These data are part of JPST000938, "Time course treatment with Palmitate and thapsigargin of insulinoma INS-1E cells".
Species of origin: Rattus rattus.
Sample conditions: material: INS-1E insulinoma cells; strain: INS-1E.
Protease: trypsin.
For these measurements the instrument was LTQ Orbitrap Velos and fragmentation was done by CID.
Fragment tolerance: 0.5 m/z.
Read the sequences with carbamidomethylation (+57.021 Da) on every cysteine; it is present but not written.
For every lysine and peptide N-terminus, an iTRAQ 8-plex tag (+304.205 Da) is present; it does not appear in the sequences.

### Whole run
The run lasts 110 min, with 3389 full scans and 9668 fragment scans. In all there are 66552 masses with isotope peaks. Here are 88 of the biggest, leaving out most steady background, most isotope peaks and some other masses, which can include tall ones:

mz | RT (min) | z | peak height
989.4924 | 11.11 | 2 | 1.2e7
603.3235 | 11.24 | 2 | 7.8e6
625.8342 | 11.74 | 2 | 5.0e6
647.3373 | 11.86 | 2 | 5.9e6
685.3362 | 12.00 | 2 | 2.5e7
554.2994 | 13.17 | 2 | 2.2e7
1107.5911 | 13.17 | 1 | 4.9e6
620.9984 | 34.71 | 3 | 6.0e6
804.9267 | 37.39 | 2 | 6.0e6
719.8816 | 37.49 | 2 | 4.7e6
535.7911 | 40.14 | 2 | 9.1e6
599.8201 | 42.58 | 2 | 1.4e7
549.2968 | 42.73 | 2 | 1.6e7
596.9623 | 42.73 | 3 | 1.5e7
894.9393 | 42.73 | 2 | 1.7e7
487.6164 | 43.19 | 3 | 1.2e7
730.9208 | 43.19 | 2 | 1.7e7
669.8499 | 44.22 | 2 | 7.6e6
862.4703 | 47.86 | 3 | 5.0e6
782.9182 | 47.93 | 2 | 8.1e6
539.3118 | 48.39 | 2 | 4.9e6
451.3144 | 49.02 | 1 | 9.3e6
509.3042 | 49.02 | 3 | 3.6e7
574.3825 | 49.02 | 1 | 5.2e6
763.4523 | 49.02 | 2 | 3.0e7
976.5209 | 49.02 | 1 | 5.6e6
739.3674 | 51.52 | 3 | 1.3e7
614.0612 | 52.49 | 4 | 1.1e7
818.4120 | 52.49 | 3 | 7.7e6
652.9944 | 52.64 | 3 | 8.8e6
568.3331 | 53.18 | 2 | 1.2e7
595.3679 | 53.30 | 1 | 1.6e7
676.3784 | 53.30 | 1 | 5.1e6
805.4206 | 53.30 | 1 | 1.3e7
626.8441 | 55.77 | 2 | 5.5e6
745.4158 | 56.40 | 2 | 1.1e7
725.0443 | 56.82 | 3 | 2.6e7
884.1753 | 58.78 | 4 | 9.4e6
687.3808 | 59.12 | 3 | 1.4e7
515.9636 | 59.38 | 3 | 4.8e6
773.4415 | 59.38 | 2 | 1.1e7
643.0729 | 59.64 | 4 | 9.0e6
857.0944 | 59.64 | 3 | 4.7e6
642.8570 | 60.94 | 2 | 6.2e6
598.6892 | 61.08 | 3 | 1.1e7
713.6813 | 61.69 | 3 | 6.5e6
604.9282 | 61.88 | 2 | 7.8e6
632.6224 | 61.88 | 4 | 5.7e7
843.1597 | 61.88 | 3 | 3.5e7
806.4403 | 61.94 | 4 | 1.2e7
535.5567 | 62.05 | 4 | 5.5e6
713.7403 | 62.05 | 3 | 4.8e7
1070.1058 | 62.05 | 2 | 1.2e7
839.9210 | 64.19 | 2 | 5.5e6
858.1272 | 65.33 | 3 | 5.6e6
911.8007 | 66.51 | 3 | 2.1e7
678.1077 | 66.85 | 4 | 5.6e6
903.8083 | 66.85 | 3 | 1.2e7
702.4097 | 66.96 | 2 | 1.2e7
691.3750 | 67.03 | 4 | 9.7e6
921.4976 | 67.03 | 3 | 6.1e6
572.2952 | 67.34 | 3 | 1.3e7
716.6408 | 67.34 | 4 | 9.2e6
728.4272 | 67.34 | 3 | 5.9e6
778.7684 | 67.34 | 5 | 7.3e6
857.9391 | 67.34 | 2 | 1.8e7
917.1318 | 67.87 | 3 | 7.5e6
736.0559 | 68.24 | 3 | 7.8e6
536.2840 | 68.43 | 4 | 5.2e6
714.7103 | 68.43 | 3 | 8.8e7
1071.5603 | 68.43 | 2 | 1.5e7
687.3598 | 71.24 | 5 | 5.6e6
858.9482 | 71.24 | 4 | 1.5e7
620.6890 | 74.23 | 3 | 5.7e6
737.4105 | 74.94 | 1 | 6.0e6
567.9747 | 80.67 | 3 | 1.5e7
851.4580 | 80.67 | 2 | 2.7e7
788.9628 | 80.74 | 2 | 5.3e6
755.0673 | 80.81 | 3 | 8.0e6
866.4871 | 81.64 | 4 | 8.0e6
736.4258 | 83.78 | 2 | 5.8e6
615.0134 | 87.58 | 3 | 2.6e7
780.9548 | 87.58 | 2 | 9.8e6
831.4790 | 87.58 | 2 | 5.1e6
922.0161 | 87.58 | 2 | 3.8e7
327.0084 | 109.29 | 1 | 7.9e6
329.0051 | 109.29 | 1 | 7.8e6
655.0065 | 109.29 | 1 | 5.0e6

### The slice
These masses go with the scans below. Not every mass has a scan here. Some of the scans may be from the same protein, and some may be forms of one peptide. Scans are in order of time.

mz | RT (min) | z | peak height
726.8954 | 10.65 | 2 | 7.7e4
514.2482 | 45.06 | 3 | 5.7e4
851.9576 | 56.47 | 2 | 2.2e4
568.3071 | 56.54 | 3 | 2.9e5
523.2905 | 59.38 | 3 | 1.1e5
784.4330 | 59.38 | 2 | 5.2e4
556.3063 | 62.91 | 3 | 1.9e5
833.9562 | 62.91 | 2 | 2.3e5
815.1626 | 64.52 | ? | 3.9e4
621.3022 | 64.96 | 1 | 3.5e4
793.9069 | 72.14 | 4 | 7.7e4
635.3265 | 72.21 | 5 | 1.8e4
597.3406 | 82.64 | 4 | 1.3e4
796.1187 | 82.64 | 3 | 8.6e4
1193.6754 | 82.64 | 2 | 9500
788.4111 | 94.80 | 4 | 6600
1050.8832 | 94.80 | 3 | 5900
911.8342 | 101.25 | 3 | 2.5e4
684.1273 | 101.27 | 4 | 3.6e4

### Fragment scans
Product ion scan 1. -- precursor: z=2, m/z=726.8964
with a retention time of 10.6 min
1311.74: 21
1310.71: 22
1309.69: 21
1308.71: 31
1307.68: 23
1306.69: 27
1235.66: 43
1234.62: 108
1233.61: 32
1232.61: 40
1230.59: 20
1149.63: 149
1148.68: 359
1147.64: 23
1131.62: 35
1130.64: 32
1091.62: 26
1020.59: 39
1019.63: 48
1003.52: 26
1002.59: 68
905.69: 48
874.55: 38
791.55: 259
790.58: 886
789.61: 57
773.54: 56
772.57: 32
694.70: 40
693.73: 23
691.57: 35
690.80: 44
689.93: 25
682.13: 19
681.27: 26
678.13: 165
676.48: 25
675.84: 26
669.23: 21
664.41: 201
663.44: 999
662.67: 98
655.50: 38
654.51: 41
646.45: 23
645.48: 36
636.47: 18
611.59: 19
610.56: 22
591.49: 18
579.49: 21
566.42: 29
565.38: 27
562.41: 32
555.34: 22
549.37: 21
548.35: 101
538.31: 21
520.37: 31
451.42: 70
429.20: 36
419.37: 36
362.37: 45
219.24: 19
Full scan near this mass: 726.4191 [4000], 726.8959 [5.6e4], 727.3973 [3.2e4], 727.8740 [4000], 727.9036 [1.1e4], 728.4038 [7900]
Potential peptides:
1. GGEDPNQK (firm, 99%)
Peaks accounted for:
362.37: b1
419.37: b2
451.42: y1
520.37: a3
548.35: b3
549.37: b3 isotope
562.41: y2-NH3
579.49: y2
645.48: b4-H2O
663.44: b4
664.41: b4 isotope
676.48: y3-NH3
772.57: y4-H2O
773.54: y4-NH3
790.58: y4
791.55: y4 isotope
874.55: b6
905.69: y5
1002.59: b7
1003.52: b7 isotope
1091.62: y7

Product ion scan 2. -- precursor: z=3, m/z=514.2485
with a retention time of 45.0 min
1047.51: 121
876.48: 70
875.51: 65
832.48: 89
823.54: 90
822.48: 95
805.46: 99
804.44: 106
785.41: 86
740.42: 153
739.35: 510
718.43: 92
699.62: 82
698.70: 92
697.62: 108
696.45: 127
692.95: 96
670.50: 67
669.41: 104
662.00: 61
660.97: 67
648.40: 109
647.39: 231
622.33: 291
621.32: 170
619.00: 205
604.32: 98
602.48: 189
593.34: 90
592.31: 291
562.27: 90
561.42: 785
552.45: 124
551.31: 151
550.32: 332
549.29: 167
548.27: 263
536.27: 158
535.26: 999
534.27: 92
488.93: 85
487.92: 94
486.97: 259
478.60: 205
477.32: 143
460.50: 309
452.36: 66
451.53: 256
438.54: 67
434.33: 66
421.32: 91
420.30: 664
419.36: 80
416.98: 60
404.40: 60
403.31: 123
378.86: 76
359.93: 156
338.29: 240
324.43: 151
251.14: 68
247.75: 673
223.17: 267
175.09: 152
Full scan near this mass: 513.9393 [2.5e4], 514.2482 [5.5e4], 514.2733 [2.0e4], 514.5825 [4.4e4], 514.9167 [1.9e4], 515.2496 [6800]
Potential peptides:
1. DDSYFDRYR (firm, 99%)
Peaks accounted for:
175.09: y1
247.75: y3²⁺
338.29: y2
378.86: y5²⁺
420.30: b1
421.32: b1 isotope
460.50: y6²⁺
477.32: y3-NH3
535.26: b2
536.27: b2 isotope
561.42: y8²⁺
592.31: y4-NH3
593.34: y4-NH3 isotope
602.48: b7²⁺
604.32: b3-H2O
622.33: b3
739.35: y5-NH3
740.42: y5-NH3 isotope
785.41: b4
1047.51: b6

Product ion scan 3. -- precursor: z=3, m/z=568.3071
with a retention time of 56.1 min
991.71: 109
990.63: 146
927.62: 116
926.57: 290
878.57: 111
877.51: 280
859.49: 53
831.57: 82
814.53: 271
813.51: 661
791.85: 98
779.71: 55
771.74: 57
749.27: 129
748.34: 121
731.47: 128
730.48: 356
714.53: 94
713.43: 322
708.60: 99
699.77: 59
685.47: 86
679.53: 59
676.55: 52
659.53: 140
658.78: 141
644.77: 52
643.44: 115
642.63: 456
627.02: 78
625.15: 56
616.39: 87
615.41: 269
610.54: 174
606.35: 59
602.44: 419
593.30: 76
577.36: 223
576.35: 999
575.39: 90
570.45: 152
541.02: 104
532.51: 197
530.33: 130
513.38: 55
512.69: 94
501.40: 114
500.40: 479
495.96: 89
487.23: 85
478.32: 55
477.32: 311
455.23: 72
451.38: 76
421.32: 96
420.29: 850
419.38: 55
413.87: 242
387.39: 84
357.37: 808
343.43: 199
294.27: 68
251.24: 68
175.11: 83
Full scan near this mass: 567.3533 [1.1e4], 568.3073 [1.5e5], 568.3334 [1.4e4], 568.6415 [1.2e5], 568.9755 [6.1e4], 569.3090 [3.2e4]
Potential peptides:
1. DGVHLM[Oxidation]DDIVIR (firm, 99%)
Peaks accounted for:
175.11: y1
357.37: b4²⁺
387.39: y3
413.87: b5²⁺
420.29: b1
421.32: b1 isotope
477.32: b2
495.96: y8²⁺
500.40: y4
501.40: y4 isotope
576.35: b3
577.36: b3 isotope
593.30: b8-H2O²⁺
602.44: b8²⁺
615.41: y5
616.39: y5 isotope
642.63: y11²⁺
658.78: b9²⁺
685.47: a4
708.60: b10²⁺
713.43: b4
714.53: b4 isotope
730.48: y6
731.47: y6 isotope
859.49: y7-H2O
877.51: y7
878.57: y7 isotope
990.63: y8
991.71: y8 isotope

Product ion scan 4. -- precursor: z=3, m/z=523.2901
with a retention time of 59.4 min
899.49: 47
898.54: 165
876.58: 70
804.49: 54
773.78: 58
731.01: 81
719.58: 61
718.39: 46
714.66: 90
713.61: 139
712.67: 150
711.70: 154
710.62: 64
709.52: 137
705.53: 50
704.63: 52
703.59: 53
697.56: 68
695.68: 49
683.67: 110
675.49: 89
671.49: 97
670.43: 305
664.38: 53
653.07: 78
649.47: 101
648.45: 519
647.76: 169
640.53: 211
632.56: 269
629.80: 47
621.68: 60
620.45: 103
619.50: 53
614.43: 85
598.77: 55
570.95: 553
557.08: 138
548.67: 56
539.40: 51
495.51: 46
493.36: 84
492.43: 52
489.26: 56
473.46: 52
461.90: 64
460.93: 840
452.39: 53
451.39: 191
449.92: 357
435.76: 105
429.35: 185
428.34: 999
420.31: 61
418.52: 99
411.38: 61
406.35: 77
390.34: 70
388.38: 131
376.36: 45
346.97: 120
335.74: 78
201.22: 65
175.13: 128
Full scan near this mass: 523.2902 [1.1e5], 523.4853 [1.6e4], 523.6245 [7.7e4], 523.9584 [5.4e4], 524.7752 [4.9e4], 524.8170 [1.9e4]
Potential peptides:
1. TLEVEIEPGVR + a sodium ion in place of a proton (+21.982 Da) (site open) (good, 90%)
Peaks accounted for:
175.13: y1
335.74: y6²⁺
406.35: b1
428.34: y4
429.35: y4 isotope
449.92: b5²⁺
460.93: y8²⁺
570.95: b7²⁺
619.50: b8²⁺
620.45: a3
647.76: b9²⁺
648.45: b3
649.47: b3 isotope
670.43: y6
671.49: y6 isotope
697.56: b10²⁺
898.54: b5
899.49: b5 isotope

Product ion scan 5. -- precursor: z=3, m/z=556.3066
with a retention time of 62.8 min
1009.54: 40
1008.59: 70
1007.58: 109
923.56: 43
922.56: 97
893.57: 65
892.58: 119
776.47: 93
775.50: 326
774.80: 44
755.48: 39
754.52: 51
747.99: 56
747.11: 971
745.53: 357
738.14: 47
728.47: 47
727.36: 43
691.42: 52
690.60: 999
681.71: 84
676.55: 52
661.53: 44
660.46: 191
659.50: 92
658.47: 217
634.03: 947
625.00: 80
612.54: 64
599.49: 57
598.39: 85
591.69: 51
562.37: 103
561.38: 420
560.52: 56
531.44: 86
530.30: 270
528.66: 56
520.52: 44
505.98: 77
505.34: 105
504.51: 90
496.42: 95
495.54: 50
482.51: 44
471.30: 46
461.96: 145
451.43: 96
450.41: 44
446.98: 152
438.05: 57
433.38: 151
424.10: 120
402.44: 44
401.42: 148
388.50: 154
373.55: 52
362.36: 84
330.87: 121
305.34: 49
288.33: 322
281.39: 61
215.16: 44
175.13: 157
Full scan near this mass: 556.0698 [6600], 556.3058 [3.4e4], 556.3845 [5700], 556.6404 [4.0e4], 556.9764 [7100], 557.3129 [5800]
Potential peptides:
1. GAQVDFSQELIR (firm, 99%)
Peaks accounted for:
175.13: y1
288.33: y2
362.36: b1
388.50: b5²⁺
401.42: y3
402.44: y3 isotope
433.38: b2
446.98: y7²⁺
461.96: b6²⁺
496.42: b7-H2O²⁺
504.51: y8²⁺
505.34: b7²⁺
530.30: y4
531.44: y4 isotope
561.38: b3
562.37: b3 isotope
625.00: b9-H2O²⁺
634.03: b9²⁺
658.47: y5
659.50: y5 isotope
660.46: b4
661.53: b4 isotope
681.71: b10-H2O²⁺
690.60: b10²⁺
728.47: y6-NH3
745.53: y6
747.11: b11²⁺
775.50: b5
776.47: b5 isotope
892.58: y7
893.57: y7 isotope
922.56: b6
923.56: b6 isotope
1007.58: y8
1008.59: y8 isotope

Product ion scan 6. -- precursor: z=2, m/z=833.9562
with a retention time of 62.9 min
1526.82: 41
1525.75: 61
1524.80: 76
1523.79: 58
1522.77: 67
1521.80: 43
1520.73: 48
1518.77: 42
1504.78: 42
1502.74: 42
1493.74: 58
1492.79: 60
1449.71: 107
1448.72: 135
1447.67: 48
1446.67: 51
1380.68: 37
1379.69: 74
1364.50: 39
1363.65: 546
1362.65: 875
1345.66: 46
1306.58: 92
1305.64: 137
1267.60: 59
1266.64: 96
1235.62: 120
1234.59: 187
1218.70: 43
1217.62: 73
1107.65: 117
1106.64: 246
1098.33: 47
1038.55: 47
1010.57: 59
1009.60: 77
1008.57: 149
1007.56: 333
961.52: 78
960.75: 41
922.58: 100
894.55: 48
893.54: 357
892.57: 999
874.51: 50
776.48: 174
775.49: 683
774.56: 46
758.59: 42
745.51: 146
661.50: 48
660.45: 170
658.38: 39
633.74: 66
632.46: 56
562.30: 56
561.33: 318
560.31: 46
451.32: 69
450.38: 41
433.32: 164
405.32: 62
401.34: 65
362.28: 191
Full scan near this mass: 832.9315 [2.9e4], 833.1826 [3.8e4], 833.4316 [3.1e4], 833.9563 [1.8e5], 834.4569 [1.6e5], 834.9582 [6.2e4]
Same neutral mass as scan 5, at another charge and at about the same time. Shared peaks include that scan's b4, b5, b6, y3, y5, y6, y7 and y8.
Potential peptides:
1. GAQVDFSQELIR (firm, 99%)
Peaks accounted for:
362.28: b1
401.34: y3
405.32: a2
433.32: b2
561.33: b3
562.30: b3 isotope
632.46: a4
658.38: y5
660.45: b4
661.50: b4 isotope
745.51: y6
758.59: b5-NH3
775.49: b5
776.48: b5 isotope
874.51: y7-H2O
892.57: y7
893.54: y7 isotope
922.58: b6
1007.56: y8
1008.57: y8 isotope
1009.60: b7
1010.57: b7 isotope
1106.64: y9
1107.65: y9 isotope
1217.62: y10-NH3
1218.70: y10-NH3 isotope
1234.59: y10
1235.62: y10 isotope
1266.64: b9
1267.60: b9 isotope
1305.64: y11
1306.58: y11 isotope
1362.65: b10-NH3
1363.65: b10-NH3 isotope
1379.69: b10
1380.68: b10 isotope
1492.79: b11
1493.74: b11 isotope

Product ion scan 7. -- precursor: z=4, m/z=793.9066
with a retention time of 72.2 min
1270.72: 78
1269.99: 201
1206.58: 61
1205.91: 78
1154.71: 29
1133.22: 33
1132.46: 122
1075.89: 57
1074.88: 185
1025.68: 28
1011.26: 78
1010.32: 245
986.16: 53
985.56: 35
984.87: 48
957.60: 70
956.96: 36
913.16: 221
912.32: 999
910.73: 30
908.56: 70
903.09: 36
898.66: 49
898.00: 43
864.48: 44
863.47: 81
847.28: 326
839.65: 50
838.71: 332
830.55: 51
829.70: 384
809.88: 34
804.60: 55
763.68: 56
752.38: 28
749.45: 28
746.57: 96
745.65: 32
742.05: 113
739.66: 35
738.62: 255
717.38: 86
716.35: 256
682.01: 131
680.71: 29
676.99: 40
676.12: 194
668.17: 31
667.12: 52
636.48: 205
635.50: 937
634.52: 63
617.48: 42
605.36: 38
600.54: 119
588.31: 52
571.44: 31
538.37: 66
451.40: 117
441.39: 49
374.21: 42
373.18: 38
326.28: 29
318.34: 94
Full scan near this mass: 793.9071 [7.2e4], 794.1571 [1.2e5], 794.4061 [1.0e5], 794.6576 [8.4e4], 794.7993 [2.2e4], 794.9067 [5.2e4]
Potential peptides:
1. HREDIEDYISLFPVEDM[Oxidation]QPSK (firm, 99%)
Peaks accounted for:
318.34: y3²⁺
451.40: y1
538.37: y2
600.54: b7²⁺
617.48: y3-H2O
635.50: y3
636.48: y3 isotope
676.12: y9²⁺
682.01: b8²⁺
738.62: b9²⁺
746.57: y4-NH3
829.70: b11-H2O²⁺
838.71: b11²⁺
912.32: b12²⁺
1010.32: b14²⁺
1025.68: y6
1074.88: b15²⁺
1132.46: b16²⁺
1154.71: y7
1269.99: b18²⁺

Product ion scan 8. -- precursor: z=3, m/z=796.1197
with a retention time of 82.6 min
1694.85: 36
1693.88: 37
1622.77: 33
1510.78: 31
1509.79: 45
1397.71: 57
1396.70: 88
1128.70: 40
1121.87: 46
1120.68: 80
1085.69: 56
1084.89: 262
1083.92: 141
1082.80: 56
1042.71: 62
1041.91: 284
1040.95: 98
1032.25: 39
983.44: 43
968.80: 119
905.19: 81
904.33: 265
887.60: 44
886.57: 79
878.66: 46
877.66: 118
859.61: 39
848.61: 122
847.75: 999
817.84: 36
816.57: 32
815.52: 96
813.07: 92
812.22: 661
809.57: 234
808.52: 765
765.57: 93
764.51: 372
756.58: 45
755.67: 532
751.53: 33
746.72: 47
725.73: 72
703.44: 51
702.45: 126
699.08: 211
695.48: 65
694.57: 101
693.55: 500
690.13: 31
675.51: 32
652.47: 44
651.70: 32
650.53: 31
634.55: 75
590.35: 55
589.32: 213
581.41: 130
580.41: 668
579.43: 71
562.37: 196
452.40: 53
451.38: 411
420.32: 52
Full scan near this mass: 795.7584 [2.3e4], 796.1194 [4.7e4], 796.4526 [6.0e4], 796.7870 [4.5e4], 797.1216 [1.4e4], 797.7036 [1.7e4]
Potential peptides:
1. NEFIPTNFEILALEK (firm, 99%)
Peaks accounted for:
451.38: y1
452.40: y1 isotope
562.37: y2-H2O
580.41: y2
581.41: y2 isotope
675.51: y3-H2O
693.55: y3
694.57: y3 isotope
699.08: b9²⁺
755.67: b10²⁺
764.51: y4
765.57: y4 isotope
808.52: b4
809.57: b4 isotope
812.22: b11²⁺
847.75: b12²⁺
859.61: y5-H2O
877.66: y5
878.66: y5 isotope
904.33: b13²⁺
968.80: b14²⁺
1120.68: b7
1121.87: b7 isotope
1396.70: b9
1397.71: b9 isotope
1509.79: b10
1510.78: b10 isotope
1693.88: b12
1694.85: b12 isotope

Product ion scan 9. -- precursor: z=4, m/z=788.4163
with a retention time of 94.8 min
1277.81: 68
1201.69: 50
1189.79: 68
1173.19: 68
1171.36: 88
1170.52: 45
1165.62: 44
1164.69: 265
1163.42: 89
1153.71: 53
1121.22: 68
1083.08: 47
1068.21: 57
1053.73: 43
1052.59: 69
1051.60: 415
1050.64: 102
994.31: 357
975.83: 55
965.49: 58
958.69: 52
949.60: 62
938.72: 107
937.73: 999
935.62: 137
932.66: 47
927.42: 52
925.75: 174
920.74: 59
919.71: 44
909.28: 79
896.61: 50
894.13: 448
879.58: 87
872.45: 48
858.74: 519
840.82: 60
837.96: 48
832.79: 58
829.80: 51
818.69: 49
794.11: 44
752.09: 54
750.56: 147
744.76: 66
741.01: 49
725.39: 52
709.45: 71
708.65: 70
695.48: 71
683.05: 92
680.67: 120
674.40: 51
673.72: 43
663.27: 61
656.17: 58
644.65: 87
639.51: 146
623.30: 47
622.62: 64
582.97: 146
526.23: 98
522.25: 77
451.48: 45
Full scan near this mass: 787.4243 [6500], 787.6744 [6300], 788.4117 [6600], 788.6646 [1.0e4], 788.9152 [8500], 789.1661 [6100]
Potential peptides:
1. GFLQEGDLISAEVQAVFSDGAVSLHTR (firm, 99%)
Peaks accounted for:
526.23: y4 or b7²⁺
582.97: b8²⁺
639.51: b9²⁺
680.67: y13²⁺
683.05: b10²⁺
695.48: y6-NH3
750.56: b4
794.11: y15²⁺
858.74: y16²⁺
879.58: b5
894.13: y17²⁺
896.61: b14²⁺
937.73: y18²⁺
994.31: y19²⁺
1050.64: y20²⁺
1051.60: b7
1052.59: b7 isotope
1164.69: b8
1165.62: b8 isotope
1189.79: y11
1277.81: b9

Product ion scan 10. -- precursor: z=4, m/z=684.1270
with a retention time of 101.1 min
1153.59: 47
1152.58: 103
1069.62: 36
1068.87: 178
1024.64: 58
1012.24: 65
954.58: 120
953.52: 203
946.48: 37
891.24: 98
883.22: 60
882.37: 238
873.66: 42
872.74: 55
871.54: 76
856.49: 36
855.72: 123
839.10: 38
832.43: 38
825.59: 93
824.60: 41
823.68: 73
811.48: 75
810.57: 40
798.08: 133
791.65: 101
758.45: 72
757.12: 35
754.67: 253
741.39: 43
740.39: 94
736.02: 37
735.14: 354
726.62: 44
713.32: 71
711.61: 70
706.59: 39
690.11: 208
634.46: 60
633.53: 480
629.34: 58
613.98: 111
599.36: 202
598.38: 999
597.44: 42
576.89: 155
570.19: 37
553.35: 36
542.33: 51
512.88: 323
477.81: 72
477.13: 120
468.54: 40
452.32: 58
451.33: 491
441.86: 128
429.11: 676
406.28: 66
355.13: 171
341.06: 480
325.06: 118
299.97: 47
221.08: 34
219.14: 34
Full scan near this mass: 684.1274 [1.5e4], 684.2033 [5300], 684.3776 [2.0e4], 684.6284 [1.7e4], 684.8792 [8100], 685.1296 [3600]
Potential peptides:
1. TFEEAAAQLLESSVQNLFK (firm, 99%)
Peaks accounted for:
406.28: b1
441.86: b5²⁺
451.33: y1
452.32: y1 isotope
512.88: b7²⁺
553.35: b2
576.89: b8²⁺
598.38: y2
599.36: y2 isotope
613.98: y8²⁺
633.53: b9²⁺
690.11: b10²⁺
711.61: y3
735.14: y10²⁺
754.67: b11²⁺
791.65: y11²⁺
798.08: b12²⁺
811.48: b4
825.59: y4
832.43: b13-H2O²⁺
855.72: y12²⁺
882.37: b5
883.22: b5 isotope
891.24: y13²⁺ or b14²⁺
953.52: b6 or y5
1024.64: b7
1068.87: b17²⁺
1152.58: b8
1153.59: b8 isotope

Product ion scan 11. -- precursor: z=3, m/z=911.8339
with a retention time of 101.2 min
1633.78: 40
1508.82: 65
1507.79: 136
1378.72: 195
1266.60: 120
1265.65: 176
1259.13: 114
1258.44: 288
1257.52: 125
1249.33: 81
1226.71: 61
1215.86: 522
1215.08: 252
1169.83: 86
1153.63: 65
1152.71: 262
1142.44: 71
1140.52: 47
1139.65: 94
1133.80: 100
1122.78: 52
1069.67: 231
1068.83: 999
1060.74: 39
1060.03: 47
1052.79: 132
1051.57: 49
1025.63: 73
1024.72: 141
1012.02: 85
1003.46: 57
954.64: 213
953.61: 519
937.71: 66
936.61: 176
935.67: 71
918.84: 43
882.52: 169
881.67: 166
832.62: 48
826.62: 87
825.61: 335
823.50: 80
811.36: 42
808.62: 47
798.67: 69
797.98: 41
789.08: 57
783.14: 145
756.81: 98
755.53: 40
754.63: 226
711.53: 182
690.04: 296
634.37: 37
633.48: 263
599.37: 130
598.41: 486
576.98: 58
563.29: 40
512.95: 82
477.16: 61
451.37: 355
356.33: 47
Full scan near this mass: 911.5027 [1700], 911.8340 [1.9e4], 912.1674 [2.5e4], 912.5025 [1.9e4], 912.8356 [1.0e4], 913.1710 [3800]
The same neutral mass as scan 10, in a different charge state and at about the same time. Shared peaks include scan 10's b10²⁺, b11²⁺, b12²⁺, b17²⁺, y1, y2, y3 and y4.
Potential peptides:
1. TFEEAAAQLLESSVQNLFK (firm, 99%)
Peaks accounted for:
356.33: y3²⁺
451.37: y1
512.95: b7²⁺
598.41: y2
599.37: y2 isotope
633.48: b9²⁺
690.04: b10²⁺
711.53: y3
754.63: b11²⁺
789.08: b12-H2O²⁺
797.98: b12²⁺
808.62: y4-NH3
811.36: b4
825.61: y4
826.62: y4 isotope
832.62: b13-H2O²⁺
882.52: b5
936.61: y5-NH3
937.71: y5-NH3 isotope
953.61: y5 or b6
1012.02: b16²⁺
1024.72: b7
1025.63: b7 isotope
1052.79: y6
1068.83: b17²⁺
1122.78: y7-NH3
1139.65: y7
1140.52: y7 isotope
1142.44: b18²⁺
1152.71: b8
1153.63: b8 isotope
1226.71: y8
1265.65: b9
1266.60: b9 isotope
1378.72: b10
1507.79: b11
1508.82: b11 isotope

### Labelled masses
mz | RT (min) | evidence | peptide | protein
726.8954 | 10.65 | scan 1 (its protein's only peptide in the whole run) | GGEDPNQK | Cul2 (rests on one peptide)
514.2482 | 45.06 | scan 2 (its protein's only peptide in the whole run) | DDSYFDRYR | Ncoa5 (rests on one peptide)
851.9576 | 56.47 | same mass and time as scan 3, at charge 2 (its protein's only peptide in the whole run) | DGVHLM[Oxidation]DDIVIR | Akr1e2 (rests on one peptide)
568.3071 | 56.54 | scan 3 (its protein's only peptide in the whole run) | DGVHLM[Oxidation]DDIVIR | Akr1e2 (rests on one peptide)
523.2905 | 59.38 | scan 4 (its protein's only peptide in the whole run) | TLEVEIEPGVR and a sodium ion in place of a proton (+21.982 Da), position not fixed by the fragments | Dnajb11 (rests on one peptide)
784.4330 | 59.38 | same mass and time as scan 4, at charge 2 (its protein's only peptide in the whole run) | TLEVEIEPGVR, carrying a sodium ion in place of a proton (+21.982 Da) at an undetermined site | Dnajb11 (rests on one peptide)
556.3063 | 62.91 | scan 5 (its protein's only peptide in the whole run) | GAQVDFSQELIR | Isca2 (rests on one peptide)
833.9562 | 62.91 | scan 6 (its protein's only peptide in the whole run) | GAQVDFSQELIR | Isca2 (rests on one peptide)
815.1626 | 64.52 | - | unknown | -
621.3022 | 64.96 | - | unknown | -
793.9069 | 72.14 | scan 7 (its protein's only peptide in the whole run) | HREDIEDYISLFPVEDM[Oxidation]QPSK | Med24 (rests on one peptide)
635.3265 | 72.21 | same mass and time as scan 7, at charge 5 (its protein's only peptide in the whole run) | HREDIEDYISLFPVEDM[Oxidation]QPSK | Med24 (rests on one peptide)
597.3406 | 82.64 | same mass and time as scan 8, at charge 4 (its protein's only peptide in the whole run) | NEFIPTNFEILALEK | Ide (rests on one peptide)
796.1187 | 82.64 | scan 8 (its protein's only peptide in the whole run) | NEFIPTNFEILALEK | Ide (rests on one peptide)
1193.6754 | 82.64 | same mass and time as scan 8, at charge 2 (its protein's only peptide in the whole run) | NEFIPTNFEILALEK | Ide (rests on one peptide)
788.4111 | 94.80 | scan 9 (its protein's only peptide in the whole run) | GFLQEGDLISAEVQAVFSDGAVSLHTR | Exosc2 (rests on one peptide)
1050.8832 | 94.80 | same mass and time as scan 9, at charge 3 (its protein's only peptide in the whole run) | GFLQEGDLISAEVQAVFSDGAVSLHTR | Exosc2 (rests on one peptide)
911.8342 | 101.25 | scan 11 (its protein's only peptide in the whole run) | TFEEAAAQLLESSVQNLFK | Gtf3c4 (rests on one peptide)
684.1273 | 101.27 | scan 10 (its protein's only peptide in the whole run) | TFEEAAAQLLESSVQNLFK | Gtf3c4 (rests on one peptide)